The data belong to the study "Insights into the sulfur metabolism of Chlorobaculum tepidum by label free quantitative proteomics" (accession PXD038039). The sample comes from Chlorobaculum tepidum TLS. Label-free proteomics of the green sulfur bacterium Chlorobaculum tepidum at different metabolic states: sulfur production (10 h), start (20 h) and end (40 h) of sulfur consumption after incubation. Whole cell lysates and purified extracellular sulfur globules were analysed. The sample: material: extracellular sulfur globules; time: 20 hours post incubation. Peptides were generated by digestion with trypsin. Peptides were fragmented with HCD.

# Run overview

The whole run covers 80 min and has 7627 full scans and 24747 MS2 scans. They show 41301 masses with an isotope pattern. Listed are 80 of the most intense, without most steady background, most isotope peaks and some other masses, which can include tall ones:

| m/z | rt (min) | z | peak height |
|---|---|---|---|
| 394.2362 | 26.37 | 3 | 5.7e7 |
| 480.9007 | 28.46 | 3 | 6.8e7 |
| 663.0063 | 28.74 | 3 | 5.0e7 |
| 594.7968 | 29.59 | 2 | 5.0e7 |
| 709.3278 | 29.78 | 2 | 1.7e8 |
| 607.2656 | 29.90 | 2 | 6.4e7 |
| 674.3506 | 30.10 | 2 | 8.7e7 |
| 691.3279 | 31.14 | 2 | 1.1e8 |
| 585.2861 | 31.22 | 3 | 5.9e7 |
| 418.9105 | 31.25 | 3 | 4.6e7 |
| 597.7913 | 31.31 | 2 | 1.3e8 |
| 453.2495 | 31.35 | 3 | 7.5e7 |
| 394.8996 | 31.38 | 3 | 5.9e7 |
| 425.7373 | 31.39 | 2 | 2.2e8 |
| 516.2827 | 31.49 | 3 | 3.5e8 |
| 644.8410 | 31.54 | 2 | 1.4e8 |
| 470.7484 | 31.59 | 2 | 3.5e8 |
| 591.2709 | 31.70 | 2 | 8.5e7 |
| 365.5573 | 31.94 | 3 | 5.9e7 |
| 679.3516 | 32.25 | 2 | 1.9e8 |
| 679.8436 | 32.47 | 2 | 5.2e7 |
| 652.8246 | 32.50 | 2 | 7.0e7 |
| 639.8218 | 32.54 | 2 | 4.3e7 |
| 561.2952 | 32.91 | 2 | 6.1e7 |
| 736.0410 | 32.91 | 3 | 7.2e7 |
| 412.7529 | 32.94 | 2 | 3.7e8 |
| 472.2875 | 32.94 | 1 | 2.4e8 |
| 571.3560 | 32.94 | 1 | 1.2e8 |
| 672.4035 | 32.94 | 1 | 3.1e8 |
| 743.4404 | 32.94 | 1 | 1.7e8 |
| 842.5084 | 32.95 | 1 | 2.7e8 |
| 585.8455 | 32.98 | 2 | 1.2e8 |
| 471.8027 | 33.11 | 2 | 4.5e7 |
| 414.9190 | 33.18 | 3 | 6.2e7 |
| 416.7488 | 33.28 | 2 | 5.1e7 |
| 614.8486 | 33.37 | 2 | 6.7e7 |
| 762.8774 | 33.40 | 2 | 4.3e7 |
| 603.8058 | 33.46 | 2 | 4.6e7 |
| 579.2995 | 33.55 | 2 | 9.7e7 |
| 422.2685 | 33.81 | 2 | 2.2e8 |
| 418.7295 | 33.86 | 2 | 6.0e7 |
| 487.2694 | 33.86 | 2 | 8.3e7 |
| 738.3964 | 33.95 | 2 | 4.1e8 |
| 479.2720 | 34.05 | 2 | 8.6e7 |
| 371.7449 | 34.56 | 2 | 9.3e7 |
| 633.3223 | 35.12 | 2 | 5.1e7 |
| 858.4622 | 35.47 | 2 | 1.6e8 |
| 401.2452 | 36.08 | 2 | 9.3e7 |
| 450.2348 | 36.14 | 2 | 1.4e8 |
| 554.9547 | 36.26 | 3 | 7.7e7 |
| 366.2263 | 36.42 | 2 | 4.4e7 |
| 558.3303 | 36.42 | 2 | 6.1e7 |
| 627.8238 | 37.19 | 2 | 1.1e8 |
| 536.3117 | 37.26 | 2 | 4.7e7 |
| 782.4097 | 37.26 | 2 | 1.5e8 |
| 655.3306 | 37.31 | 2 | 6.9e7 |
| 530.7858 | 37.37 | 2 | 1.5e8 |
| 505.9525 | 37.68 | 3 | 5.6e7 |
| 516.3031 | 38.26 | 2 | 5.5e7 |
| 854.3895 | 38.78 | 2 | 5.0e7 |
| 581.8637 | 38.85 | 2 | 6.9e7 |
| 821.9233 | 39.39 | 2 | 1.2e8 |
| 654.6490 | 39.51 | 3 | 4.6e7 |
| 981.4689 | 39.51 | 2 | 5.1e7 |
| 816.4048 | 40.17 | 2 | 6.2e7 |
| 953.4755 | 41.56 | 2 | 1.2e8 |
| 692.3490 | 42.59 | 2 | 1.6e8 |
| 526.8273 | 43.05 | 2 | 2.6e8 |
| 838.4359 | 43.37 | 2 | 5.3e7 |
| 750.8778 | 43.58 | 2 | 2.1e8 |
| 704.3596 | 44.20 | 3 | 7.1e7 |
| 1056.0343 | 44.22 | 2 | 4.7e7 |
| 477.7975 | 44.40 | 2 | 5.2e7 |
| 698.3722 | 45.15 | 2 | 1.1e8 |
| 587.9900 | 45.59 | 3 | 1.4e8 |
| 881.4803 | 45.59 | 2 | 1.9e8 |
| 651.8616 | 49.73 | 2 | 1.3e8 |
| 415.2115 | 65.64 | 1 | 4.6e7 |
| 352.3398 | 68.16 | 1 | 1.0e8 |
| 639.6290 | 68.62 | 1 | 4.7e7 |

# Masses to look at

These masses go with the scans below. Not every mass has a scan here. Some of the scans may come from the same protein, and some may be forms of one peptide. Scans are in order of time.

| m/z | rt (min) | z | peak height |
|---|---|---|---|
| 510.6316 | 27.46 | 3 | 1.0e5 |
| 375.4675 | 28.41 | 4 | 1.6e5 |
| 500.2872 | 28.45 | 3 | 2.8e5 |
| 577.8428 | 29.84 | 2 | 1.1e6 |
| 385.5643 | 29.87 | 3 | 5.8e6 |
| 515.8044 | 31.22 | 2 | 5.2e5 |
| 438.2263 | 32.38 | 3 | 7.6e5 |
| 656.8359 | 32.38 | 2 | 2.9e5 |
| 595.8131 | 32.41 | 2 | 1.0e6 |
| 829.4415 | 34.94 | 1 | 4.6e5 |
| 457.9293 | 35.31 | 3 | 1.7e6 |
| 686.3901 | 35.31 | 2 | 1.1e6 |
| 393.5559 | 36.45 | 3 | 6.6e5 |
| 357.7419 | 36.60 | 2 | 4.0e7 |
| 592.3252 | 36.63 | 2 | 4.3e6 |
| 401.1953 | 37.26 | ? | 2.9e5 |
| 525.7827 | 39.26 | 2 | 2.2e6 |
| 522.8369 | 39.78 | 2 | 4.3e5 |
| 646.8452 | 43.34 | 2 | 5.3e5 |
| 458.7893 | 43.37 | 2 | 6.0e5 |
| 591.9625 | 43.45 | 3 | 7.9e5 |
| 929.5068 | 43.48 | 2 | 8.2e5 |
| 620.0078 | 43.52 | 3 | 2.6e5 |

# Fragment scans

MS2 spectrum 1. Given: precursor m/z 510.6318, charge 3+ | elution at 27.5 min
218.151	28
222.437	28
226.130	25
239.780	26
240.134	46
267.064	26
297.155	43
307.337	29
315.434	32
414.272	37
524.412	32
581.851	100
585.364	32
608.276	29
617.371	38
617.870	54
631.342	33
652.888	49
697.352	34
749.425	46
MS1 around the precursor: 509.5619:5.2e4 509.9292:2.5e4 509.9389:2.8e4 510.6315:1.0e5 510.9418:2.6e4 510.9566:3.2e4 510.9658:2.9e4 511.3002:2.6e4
Ion assignments: -
Best hit: no confident match

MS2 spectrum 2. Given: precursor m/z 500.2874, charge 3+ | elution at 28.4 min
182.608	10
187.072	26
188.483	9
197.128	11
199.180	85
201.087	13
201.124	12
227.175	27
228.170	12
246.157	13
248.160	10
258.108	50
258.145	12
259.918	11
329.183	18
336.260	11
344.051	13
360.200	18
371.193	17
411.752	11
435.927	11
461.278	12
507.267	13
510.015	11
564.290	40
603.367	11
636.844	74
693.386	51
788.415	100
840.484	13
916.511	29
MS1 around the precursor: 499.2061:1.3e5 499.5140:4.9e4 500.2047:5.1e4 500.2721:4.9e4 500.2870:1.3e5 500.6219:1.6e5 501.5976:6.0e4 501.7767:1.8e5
Ion assignments: int. GE (187.072), a2 (199.180), int. EA (201.087), b2 (227.175), int. VK (228.170), int. GEA (258.108), y2-H2O (258.145), int. AEK (329.183), int. LGEA (371.193), y12++ (636.844), y13++ (693.386), y7 (788.415), y8 (916.511)
Best hit: LLGEAVKPAEKSEK
Probability: 90%
Alternative assignments: none found
Source protein: Lipoprotein (CT1658, Q8KBX4)

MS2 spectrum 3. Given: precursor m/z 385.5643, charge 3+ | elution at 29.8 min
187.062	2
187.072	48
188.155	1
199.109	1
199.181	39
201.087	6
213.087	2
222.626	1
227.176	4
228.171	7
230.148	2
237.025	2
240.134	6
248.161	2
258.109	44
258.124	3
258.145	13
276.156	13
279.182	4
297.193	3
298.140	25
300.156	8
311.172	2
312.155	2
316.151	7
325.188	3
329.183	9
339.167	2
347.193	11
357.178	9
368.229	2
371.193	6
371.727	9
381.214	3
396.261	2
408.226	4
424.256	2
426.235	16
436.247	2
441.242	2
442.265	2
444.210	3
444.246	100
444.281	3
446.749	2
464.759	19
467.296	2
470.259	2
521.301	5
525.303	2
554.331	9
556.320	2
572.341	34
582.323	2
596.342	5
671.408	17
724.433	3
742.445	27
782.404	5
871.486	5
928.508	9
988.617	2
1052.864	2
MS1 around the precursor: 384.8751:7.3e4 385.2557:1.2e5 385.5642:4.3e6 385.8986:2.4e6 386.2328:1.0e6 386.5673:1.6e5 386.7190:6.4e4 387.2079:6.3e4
Against scan 2, the neutral mass is about 344.17 Da lighter. Recurring here: that scan's b2. Moved by the same mass, divided by the ion's charge: scan 2's y7 to 444.246 (y4 here), y8 to 572.341 (y5 here), y12++ to 464.759 (y9++ here), y13++ to 521.301 (y10++ here).
Ion assignments: int. GE (187.072), a2 (199.181), int. EA (201.087), y4++ (222.626), b2 (227.176), int. VK (228.171), int. GEA (258.109), y2-H2O (258.145), y2 (276.156), int. KPA (297.193), int. PAE (298.140), int. LGE (300.156), y3-H2O (329.183), y3 (347.193), int. GEAV (357.178), int. LGEA (371.193), y7++ (371.727), int. AVKP (396.261), y4-H2O (426.235), y8++ (436.247), y4 (444.246), y9++ (464.759), y10++ (521.301), y5-H2O (554.331), y5 (572.341), y6 (671.408), y7-H2O (724.433), y7 (742.445), y8 (871.486), y9 (928.508)
Best hit: LLGEAVKPAEK
Probability: 99%
Alternative assignments: none found
Source protein: Lipoprotein (CT1658, Q8KBX4)

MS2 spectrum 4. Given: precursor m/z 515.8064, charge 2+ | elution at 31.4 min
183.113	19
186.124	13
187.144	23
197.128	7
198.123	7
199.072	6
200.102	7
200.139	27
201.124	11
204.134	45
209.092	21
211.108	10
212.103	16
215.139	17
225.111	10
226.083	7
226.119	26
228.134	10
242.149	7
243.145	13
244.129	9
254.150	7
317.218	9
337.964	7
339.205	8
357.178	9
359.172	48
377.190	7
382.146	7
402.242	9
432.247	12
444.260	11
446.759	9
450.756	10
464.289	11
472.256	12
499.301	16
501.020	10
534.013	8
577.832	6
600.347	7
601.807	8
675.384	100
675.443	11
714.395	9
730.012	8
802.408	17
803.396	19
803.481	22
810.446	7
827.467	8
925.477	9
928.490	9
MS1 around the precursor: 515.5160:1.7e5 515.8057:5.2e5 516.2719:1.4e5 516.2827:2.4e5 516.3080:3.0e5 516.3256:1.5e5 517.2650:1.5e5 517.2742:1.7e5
Ion assignments: y2-H2O (186.124), a2 (200.139), y2 (204.134), b2-NH3 (211.108), b2 (228.134), y3 (317.218), b3-NH3 (339.205), int. PNF (359.172), y7++ (402.242), y8-NH3++ (450.756), y4 (464.289), int. PNFI (472.256), y6 (675.384), b6 (714.395), y7 (803.481), b7-NH3 (810.446), b7 (827.467)
Best hit: LNKPNFIGK
Probability: 99%
Alternative assignments: none found
Source protein: Aminomethyltransferase (gcvT, Q8KBJ9)

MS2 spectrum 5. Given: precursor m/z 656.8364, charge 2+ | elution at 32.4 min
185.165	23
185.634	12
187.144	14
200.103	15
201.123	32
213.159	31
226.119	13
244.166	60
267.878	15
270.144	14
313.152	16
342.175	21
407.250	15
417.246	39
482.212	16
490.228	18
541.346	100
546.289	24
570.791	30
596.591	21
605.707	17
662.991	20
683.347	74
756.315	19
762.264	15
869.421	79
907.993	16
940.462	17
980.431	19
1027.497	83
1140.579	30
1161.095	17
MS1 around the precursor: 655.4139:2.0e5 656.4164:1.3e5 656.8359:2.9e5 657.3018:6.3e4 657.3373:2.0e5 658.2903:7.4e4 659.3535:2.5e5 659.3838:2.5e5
Ion assignments: int. AAG (200.103), y2-NH3 (201.123), y7++ (342.175), y5 (417.246), int. SAWH (482.212), y6 (546.289), y11++ (570.791), y7 (683.347), y8 (869.421), y9 (940.462), y10 (1027.497), y11 (1140.579)
Best hit: TALSAWHEAAGAK
Probability: 99%
Alternative assignments: none found
Source protein: Aminomethyltransferase (gcvT, Q8KBJ9)

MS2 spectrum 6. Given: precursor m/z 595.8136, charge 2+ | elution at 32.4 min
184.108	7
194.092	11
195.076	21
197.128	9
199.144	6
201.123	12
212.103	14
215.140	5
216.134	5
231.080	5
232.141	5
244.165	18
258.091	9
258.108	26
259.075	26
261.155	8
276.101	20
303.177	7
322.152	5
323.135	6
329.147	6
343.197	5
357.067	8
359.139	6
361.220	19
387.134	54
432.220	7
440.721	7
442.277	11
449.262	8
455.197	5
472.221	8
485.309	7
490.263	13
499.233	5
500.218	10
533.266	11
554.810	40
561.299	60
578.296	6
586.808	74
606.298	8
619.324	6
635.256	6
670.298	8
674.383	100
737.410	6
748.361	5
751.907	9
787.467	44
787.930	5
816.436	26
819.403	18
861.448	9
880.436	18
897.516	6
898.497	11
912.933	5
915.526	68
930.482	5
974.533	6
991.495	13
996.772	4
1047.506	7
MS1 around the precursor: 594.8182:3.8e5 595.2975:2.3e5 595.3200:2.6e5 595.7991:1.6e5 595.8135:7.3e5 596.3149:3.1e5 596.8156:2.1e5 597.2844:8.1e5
Ion assignments: b2-CH4SO (212.103), b2-H2O (258.091), b2-NH3 (259.075), b2 (276.101), y3 (361.220), b3-NH3 (387.134), y8-H2O++ (449.262), y4 (490.263), b4-H2O (499.233), b4-NH3 (500.218), y5 (561.299), precursor-H2O++ (586.808), y6 (674.383), y7 (787.467), y8-H2O (897.516), y8-NH3 (898.497), y8 (915.526)
Best hit: QM[Oxidation]QILAESVR
Probability: 99%
Alternative assignments: none found
Source protein: Arginine--tRNA ligase (argS, Q8KGF3)

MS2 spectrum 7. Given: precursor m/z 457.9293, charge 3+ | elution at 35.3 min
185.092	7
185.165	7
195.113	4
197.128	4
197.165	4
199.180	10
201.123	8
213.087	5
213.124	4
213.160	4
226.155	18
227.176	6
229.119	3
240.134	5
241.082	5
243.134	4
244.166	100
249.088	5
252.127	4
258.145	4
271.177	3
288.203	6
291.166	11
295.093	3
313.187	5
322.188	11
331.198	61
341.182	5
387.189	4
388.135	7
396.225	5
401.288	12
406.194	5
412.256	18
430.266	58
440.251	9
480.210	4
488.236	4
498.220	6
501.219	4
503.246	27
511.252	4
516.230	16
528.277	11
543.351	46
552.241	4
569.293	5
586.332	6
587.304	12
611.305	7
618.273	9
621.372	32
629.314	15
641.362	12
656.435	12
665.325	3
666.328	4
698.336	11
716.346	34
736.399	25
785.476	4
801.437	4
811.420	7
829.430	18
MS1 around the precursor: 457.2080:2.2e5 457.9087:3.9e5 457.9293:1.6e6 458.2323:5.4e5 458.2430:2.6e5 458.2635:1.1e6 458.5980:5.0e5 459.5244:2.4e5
Ion assignments: int. SP (185.092), int. IV-CO (185.165), int. LI-CO (199.180), b2 (201.123), int. IV (213.160), y2-H2O (226.155), int. LI (227.176), int. KE-H2O (240.134), int. EL (243.134), y2 (244.166), int. KE (258.145), y3-H2O (313.187), y3 (331.198), int. KEE (387.189), int. EEE (388.135), y4-H2O (412.256), y4 (430.266), b4-H2O (440.251), int. EEEL (501.219), int. KEEE (516.230), y5 (543.351), b5-H2O (569.293), y10++ (586.332), b5 (587.304), y6 (656.435), b6-H2O (698.336), b6 (716.346), y7 (785.476), a7 (801.437), b7-H2O (811.420), b7 (829.430)
Best hit: SLKEEELIVSPK
Probability: 99%
Alternative assignments: none found
Source protein: Helix-turn-helix type 11 domain-containing protein (CT1067, Q8KDI3)

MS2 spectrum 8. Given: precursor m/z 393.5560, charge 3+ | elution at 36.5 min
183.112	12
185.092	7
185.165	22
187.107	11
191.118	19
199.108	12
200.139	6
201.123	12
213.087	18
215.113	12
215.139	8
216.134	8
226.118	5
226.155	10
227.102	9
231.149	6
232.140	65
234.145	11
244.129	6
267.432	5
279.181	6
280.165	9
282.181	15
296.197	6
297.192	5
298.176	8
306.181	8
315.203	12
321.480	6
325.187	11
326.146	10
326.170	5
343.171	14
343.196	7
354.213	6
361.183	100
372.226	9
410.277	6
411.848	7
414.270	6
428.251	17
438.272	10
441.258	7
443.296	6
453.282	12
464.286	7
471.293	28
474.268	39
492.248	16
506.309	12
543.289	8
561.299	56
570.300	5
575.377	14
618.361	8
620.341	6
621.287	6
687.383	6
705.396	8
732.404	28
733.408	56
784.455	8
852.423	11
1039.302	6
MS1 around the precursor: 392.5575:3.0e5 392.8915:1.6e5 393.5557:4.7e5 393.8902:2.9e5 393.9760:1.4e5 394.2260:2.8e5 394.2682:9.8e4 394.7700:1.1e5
Ion assignments: int. SL-H2O (183.112), int. SV (187.107), b2-NH3 (199.108), int. SL (201.123), y2-NH3 (215.113), b2 (216.134), y2 (232.140), b3-H2O (297.192), b3-NH3 (298.176), b3 (315.203), y3-H2O (343.171), int. SVVG (343.196), y3 (361.183), b4 (414.270), a5 (443.296), b5-H2O (453.282), b5 (471.293), y4 (474.268), y5-H2O (543.289), y5 (561.299), b6 (618.361), b7-H2O (687.383), b7 (705.396)
Best hit: KSVVGFSLEGR
Probability: 99%
Alternative assignments: none found
Source protein: Aminomethyltransferase (gcvT, Q8KBJ9)

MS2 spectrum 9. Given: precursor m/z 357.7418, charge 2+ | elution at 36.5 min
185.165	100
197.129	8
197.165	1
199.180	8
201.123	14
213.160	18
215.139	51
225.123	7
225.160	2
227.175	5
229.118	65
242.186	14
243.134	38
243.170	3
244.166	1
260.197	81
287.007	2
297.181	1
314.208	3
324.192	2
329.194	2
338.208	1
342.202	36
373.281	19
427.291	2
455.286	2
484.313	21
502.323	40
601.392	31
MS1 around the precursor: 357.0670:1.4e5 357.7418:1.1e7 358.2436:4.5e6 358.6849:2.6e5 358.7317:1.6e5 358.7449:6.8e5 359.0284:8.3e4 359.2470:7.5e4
Ion assignments: -
Best hit: no reliable match

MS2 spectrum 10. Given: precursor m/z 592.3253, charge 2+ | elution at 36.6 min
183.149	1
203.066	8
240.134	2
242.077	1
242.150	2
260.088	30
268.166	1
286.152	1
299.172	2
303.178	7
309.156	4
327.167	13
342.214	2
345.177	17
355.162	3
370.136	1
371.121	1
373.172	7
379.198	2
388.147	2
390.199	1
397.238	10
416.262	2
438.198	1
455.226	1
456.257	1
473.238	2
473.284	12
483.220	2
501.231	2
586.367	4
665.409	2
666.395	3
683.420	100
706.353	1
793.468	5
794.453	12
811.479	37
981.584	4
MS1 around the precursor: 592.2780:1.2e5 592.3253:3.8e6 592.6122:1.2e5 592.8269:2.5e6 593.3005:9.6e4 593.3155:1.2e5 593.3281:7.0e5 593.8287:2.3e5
Ion assignments: b2 (203.066), b3-H2O (242.077), int. IQ (242.150), b3 (260.088), int. PIG (268.166), y3-NH3 (286.152), int. GIQ (299.172), y3 (303.178), y7++ (342.214), a4 (345.177), b4-H2O (355.162), b4 (373.172), y4 (416.262), y5-NH3 (456.257), a5 (473.238), y5 (473.284), b5-H2O (483.220), b5 (501.231), y6 (586.367), y7-NH3 (666.395), y7 (683.420), y8-NH3 (794.453), y8 (811.479), y10 (981.584)
Best hit: SDGIQPIGLGAR
Probability: 99%
Alternative assignments: none found
Source protein: Aminomethyltransferase (gcvT, Q8KBJ9)

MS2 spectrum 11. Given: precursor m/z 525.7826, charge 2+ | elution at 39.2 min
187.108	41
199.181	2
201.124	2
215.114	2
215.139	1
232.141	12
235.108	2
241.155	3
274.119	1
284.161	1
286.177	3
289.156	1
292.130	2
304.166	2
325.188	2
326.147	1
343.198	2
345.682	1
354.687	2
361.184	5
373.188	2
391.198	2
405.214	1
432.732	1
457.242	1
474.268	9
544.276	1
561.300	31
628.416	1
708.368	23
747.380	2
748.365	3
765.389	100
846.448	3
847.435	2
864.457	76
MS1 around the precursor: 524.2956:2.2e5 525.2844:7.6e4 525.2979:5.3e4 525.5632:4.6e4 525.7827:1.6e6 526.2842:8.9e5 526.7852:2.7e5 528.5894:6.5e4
Compared with scan 8, this peptide measures about 128.10 Da lighter. Shared peaks include that scan's y2, y3, y4 and y5. Moved by the same mass: that scan's b3 to 187.108 (b2 here), b4 to 286.177 (b3 here), b5 to 343.198 (b4 here).
Ion assignments: b2 (187.108), int. SL (201.124), y2-NH3 (215.114), y2 (232.141), int. FS (235.108), int. GFS-H2O (274.119), b3 (286.177), int. GFS (292.130), int. VGF (304.166), b4-H2O (325.188), b4 (343.198), y6-H2O++ (345.682), y6++ (354.687), y3 (361.184), int. VGFS (391.198), int. GFSL (405.214), y8++ (432.732), y4-NH3 (457.242), y4 (474.268), y5-NH3 (544.276), y5 (561.300), y6 (708.368), y7-H2O (747.380), y7-NH3 (748.365), y7 (765.389), y8-H2O (846.448), y8-NH3 (847.435), y8 (864.457)
Best hit: SVVGFSLEGR
Probability: 99%
Alternative assignments: none found
Source protein: Aminomethyltransferase (gcvT, Q8KBJ9)

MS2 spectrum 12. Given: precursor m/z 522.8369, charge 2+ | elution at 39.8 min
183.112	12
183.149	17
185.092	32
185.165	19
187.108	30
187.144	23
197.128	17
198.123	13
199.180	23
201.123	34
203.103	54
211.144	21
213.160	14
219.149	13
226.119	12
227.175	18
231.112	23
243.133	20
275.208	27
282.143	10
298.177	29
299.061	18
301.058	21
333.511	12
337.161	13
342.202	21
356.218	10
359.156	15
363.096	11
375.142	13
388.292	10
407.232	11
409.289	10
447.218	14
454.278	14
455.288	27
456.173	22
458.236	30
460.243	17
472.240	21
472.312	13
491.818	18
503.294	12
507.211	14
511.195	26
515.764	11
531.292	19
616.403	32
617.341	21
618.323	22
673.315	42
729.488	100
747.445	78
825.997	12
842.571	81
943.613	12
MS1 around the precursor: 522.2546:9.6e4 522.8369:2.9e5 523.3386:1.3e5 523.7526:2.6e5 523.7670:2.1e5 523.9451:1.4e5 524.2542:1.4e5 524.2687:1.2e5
Ion assignments: b2-H2O (185.092), b2 (203.103), y2 (275.208), b3-H2O (298.177), int. LEV (342.202), int. ILE (356.218), y3 (388.292), int. ILEV (455.288), y8++ (472.312), y5 (616.403), y6 (729.488), y7 (842.571), y8 (943.613)
Best hit: TTILEVLKK
Probability: 99%
Alternative assignments: none found
Source protein: Helix-turn-helix type 11 domain-containing protein (CT1067, Q8KDI3)

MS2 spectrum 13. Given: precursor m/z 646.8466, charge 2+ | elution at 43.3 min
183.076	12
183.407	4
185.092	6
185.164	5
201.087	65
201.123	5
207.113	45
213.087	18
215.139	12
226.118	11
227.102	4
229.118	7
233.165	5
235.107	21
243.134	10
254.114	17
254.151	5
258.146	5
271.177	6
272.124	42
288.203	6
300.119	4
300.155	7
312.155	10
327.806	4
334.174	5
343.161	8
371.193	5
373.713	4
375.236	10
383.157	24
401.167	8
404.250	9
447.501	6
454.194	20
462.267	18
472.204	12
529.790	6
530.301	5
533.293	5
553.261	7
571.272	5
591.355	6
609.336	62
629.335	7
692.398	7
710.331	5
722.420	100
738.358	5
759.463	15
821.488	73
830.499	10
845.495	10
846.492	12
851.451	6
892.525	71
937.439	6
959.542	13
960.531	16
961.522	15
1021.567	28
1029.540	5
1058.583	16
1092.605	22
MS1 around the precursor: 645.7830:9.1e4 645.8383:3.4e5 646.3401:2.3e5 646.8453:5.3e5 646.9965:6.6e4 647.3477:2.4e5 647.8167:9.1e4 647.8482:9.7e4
Ion assignments: b2-H2O (183.076), b2 (201.087), int. SI (201.123), int. FS-CO (207.113), int. FS (235.107), b3-H2O (254.114), y2-NH3 (271.177), b3 (272.124), y2 (288.203), int. EAV (300.155), int. AAEA (343.161), int. AEAV (371.193), y3 (375.236), b4-H2O (383.157), b4 (401.167), b5-H2O (454.194), y4 (462.267), b5 (472.204), b6-H2O (553.261), b6 (571.272), y5 (609.336), y6 (722.420), y7 (821.488), y8 (892.525), y9 (1021.567), y10 (1092.605)
Best hit: EAAEAVIFSSIR
Probability: 99%
Alternative assignments: none found
Source protein: Arginine--tRNA ligase (argS, Q8KGF3)

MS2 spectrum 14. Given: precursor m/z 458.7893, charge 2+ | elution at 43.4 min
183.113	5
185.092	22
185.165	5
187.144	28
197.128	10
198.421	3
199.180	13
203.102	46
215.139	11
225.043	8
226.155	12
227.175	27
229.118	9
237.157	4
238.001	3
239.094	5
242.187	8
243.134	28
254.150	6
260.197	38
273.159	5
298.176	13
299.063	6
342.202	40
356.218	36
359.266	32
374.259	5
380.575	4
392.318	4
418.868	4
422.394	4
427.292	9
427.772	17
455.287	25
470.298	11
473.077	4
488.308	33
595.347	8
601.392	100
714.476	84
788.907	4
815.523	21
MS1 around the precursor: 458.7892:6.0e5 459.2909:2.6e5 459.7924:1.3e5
Compared with scan 12, the neutral mass is about 128.10 Da lighter. Shared peaks include scan 12's b2. Shifted by that mass: that scan's y3 to 260.197 (y2 here), y5 to 488.308 (y4 here), y6 to 601.392 (y5 here), y7 to 714.476 (y6 here), y8 to 815.523 (y7 here).
Ion assignments: b2-H2O (185.092), int. TI-CO (187.144), int. TI-H2O (197.128), int. IL-CO (199.180), b2 (203.102), int. TI (215.139), int. IL (227.175), int. EV (229.118), y2-H2O (242.187), int. LE (243.134), y2 (260.197), b3-H2O (298.176), int. LEV (342.202), int. ILE (356.218), y3 (359.266), int. ILEV (455.287), y4-H2O (470.298), y4 (488.308), y5 (601.392), y6 (714.476), y7 (815.523)
Best hit: TTILEVLK
Probability: 99%
Alternative assignments: none found
Source protein: Helix-turn-helix type 11 domain-containing protein (CT1067, Q8KDI3)

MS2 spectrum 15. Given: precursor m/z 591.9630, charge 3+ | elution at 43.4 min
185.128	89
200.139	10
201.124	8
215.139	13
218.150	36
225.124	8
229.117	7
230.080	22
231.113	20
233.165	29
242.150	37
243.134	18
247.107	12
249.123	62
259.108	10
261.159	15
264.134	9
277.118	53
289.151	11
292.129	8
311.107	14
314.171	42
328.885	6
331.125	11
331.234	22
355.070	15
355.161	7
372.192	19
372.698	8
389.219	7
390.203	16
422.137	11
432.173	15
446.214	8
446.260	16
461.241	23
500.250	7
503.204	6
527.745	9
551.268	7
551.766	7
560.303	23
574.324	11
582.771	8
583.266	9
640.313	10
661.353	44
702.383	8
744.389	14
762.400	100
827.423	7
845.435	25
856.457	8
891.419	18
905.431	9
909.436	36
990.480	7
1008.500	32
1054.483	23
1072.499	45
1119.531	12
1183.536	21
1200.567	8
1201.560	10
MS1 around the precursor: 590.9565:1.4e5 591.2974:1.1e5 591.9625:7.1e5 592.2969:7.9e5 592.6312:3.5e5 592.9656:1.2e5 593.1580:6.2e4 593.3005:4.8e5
Ion assignments: b2 (185.128), y2-H2O (200.139), y2-NH3 (201.124), int. LE-CO (215.139), y2 (218.150), int. LE-H2O (225.124), int. DL (229.117), int. FL-CO (233.165), int. LQ (242.150), int. LE (243.134), int. EF-CO (249.123), int. EF-H2O (259.108), int. FL (261.159), int. QY-CO (264.134), int. EF (277.118), int. QY (292.129), int. YM[Oxidation] (311.107), b3 (314.171), int. TND (331.125), y3 (331.234), int. LEF-H2O (372.192), y7-H2O++ (372.698), int. FLQ (389.219), int. LEF (390.203), int. TTND (432.173), y8-H2O++ (446.214), y4 (446.260), b4 (461.241), y9-H2O++ (527.745), y5 (560.303), b5 (574.324), y6 (661.353), b6 (702.383), y7-H2O (744.389), y7 (762.400), y8-CH4SO (845.435), y8-H2O (891.419), y8 (909.436), y9-CH4SO (1008.500), y9-H2O (1054.483), y9 (1072.499), y10-NH3 (1183.536), y10 (1200.567), y10 isotope (1201.560)
Best hit: ALEFLQYM[Oxidation]TTNDLAK
Probability: 99%
Alternative assignments: none found
Source protein: Aminomethyltransferase (gcvT, Q8KBJ9)

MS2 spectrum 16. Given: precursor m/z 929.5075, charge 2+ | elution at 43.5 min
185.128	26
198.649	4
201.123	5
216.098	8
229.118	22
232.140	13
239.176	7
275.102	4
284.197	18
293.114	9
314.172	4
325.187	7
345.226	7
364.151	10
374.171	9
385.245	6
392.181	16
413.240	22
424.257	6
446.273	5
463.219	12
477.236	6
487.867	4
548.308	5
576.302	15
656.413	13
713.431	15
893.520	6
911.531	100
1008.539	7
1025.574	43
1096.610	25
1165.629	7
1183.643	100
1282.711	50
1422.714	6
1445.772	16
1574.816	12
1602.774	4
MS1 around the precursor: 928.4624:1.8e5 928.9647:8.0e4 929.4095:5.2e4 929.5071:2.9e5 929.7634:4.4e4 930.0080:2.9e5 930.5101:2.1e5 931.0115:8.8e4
Ion assignments: b2 (185.128), int. VE-CO (201.123), int. VE (229.118), y2 (232.140), int. EY-H2O (275.102), b3 (284.197), int. EY (293.114), y3 (345.226), int. VEY-H2O (374.171), a4 (385.245), int. VEY (392.181), b4 (413.240), y4 (446.273), a5 (548.308), b5 (576.302), y6 (656.413), y7 (713.431), y9-H2O (893.520), y9 (911.531), y10-NH3 (1008.539), y10 (1025.574), y11 (1096.610), y12-H2O (1165.629), y12 (1183.643), y13 (1282.711), y14 (1445.772), y15 (1574.816)
Best hit: AIVEYVSANPTGPLTIGR
Probability: 99%
Alternative assignments: none found
Source protein: Arginine--tRNA ligase (argS, Q8KGF3)

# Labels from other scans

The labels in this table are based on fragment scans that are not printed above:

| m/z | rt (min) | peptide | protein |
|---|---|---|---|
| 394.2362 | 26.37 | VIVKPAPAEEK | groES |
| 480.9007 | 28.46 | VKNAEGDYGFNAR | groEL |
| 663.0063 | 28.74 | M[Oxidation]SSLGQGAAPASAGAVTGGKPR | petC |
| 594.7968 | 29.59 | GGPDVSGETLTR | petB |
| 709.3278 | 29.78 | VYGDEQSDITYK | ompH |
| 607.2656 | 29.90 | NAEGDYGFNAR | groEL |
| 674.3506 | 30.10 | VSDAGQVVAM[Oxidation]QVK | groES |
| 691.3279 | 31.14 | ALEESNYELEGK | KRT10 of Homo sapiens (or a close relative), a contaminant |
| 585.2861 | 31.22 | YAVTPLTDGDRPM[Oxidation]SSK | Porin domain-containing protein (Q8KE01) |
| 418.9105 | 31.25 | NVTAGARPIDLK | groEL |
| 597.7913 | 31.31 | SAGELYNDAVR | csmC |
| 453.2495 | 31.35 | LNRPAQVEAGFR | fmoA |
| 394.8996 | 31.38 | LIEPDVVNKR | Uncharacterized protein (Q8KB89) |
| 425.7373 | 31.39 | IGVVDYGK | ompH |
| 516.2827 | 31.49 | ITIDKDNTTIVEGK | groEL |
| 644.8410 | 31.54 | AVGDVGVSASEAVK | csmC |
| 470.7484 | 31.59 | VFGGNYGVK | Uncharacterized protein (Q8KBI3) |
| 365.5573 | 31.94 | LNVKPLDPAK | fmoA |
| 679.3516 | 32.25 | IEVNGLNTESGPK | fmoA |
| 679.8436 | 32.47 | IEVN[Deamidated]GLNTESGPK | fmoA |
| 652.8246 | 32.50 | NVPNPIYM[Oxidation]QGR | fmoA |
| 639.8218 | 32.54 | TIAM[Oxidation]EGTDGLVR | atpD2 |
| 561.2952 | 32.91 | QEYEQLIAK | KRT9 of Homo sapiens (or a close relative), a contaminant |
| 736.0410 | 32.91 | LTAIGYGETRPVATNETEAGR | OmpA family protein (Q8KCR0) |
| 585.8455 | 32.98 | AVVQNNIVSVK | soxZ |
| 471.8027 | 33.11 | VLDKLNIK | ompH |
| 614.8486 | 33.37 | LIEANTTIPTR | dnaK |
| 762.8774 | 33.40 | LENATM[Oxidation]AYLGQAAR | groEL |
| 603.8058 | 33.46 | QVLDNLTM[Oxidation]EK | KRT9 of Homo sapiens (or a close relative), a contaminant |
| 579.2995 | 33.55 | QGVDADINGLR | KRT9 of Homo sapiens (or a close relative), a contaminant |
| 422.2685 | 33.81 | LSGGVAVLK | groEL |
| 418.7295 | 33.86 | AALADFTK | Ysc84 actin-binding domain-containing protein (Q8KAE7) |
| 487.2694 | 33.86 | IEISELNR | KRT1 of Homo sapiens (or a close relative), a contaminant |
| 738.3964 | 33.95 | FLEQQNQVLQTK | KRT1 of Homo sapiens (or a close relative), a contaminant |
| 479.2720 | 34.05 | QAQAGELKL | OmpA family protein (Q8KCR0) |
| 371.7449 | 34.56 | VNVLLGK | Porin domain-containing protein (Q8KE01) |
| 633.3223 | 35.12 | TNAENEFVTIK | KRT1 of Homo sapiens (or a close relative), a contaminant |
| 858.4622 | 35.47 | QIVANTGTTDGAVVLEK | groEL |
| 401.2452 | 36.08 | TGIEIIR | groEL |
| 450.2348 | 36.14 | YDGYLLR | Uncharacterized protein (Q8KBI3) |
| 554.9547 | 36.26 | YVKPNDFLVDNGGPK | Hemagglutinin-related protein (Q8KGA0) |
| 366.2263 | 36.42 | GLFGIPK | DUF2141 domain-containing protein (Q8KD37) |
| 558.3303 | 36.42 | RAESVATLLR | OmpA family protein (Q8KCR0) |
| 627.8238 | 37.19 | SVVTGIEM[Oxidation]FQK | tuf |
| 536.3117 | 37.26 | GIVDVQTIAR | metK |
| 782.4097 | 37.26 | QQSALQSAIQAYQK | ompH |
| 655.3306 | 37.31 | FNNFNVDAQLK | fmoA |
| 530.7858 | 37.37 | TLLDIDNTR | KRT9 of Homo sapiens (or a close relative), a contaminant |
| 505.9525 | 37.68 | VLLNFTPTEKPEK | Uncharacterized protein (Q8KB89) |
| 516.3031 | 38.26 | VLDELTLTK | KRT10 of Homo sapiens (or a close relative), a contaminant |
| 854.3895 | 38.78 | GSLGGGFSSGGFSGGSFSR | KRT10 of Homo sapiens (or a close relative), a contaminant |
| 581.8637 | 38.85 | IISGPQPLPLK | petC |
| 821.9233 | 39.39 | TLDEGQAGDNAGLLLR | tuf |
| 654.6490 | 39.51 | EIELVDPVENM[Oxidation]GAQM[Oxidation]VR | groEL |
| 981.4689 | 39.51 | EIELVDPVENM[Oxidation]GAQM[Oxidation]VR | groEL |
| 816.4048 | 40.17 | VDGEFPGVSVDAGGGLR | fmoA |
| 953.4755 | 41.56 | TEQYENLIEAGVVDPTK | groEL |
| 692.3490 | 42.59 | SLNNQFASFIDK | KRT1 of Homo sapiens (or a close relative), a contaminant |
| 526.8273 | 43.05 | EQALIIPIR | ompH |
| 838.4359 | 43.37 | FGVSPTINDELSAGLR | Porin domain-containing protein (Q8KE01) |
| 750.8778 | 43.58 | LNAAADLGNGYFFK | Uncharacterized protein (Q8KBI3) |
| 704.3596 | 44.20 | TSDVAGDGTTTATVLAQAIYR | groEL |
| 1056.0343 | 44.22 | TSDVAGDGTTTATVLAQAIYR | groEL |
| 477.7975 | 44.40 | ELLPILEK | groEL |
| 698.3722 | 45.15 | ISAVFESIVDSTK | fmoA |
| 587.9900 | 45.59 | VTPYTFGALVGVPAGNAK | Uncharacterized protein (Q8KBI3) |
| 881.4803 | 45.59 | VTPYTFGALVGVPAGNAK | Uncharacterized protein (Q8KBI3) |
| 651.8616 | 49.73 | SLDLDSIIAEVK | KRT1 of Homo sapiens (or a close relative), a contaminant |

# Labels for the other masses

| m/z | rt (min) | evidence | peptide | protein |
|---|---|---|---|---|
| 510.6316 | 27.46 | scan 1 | unassigned | - |
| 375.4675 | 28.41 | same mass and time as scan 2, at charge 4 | LLGEAVKPAEKSEK | Lipoprotein (Q8KBX4) |
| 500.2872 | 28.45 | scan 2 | LLGEAVKPAEKSEK | Lipoprotein (Q8KBX4) |
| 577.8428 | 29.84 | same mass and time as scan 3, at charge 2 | LLGEAVKPAEK | Lipoprotein (Q8KBX4) |
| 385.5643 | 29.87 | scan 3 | LLGEAVKPAEK | Lipoprotein (Q8KBX4) |
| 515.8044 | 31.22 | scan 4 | LNKPNFIGK | gcvT |
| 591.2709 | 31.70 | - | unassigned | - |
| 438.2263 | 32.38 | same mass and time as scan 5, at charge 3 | TALSAWHEAAGAK | gcvT |
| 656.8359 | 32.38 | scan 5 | TALSAWHEAAGAK | gcvT |
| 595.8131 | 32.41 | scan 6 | QM[Oxidation]QILAESVR | argS |
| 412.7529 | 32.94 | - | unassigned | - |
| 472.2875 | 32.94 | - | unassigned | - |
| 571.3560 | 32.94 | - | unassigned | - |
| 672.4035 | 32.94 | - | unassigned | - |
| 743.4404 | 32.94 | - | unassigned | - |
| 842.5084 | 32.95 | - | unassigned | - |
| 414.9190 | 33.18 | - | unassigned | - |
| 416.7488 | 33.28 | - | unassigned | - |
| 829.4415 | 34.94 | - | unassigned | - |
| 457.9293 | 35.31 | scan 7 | SLKEEELIVSPK | Helix-turn-helix type 11 domain-containing protein (Q8KDI3) |
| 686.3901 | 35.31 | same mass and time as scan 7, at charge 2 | SLKEEELIVSPK | Helix-turn-helix type 11 domain-containing protein (Q8KDI3) |
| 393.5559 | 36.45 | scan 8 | KSVVGFSLEGR | gcvT |
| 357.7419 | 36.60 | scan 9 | unassigned | - |
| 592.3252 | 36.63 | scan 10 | SDGIQPIGLGAR | gcvT |
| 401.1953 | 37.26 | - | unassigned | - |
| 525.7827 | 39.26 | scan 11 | SVVGFSLEGR | gcvT |
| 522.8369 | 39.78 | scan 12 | TTILEVLKK | Helix-turn-helix type 11 domain-containing protein (Q8KDI3) |
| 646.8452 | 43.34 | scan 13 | EAAEAVIFSSIR | argS |
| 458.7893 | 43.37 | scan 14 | TTILEVLK | Helix-turn-helix type 11 domain-containing protein (Q8KDI3) |
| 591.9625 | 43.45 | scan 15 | ALEFLQYM[Oxidation]TTNDLAK | gcvT |
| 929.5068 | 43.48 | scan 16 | AIVEYVSANPTGPLTIGR | argS |
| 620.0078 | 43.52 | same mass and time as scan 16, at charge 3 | AIVEYVSANPTGPLTIGR | argS |
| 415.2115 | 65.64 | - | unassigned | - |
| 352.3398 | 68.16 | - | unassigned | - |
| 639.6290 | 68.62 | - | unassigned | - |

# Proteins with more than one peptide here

- Scans 2 and 3: 2 peptides of Lipoprotein (CT1658, Q8KBX4). These scans cover residues 60-73 of its 183 residues.
- Scans 4, 5, 8, 10, 11 and 15: 6 peptides of Aminomethyltransferase (gcvT, Q8KBJ9). These scans cover residues 4-16, 61-75, 218-229, 262-270 and 282-292 of its 365 residues.
- Scans 6, 13 and 16: 3 peptides of Arginine--tRNA ligase (argS, Q8KGF3). These scans cover residues 116-133, 166-175 and 224-235 of its 551 residues.
- Scans 7, 12 and 14: 3 peptides of Helix-turn-helix type 11 domain-containing protein (CT1067, Q8KDI3). These scans cover residues 5-13 and 40-51 of its 59 residues.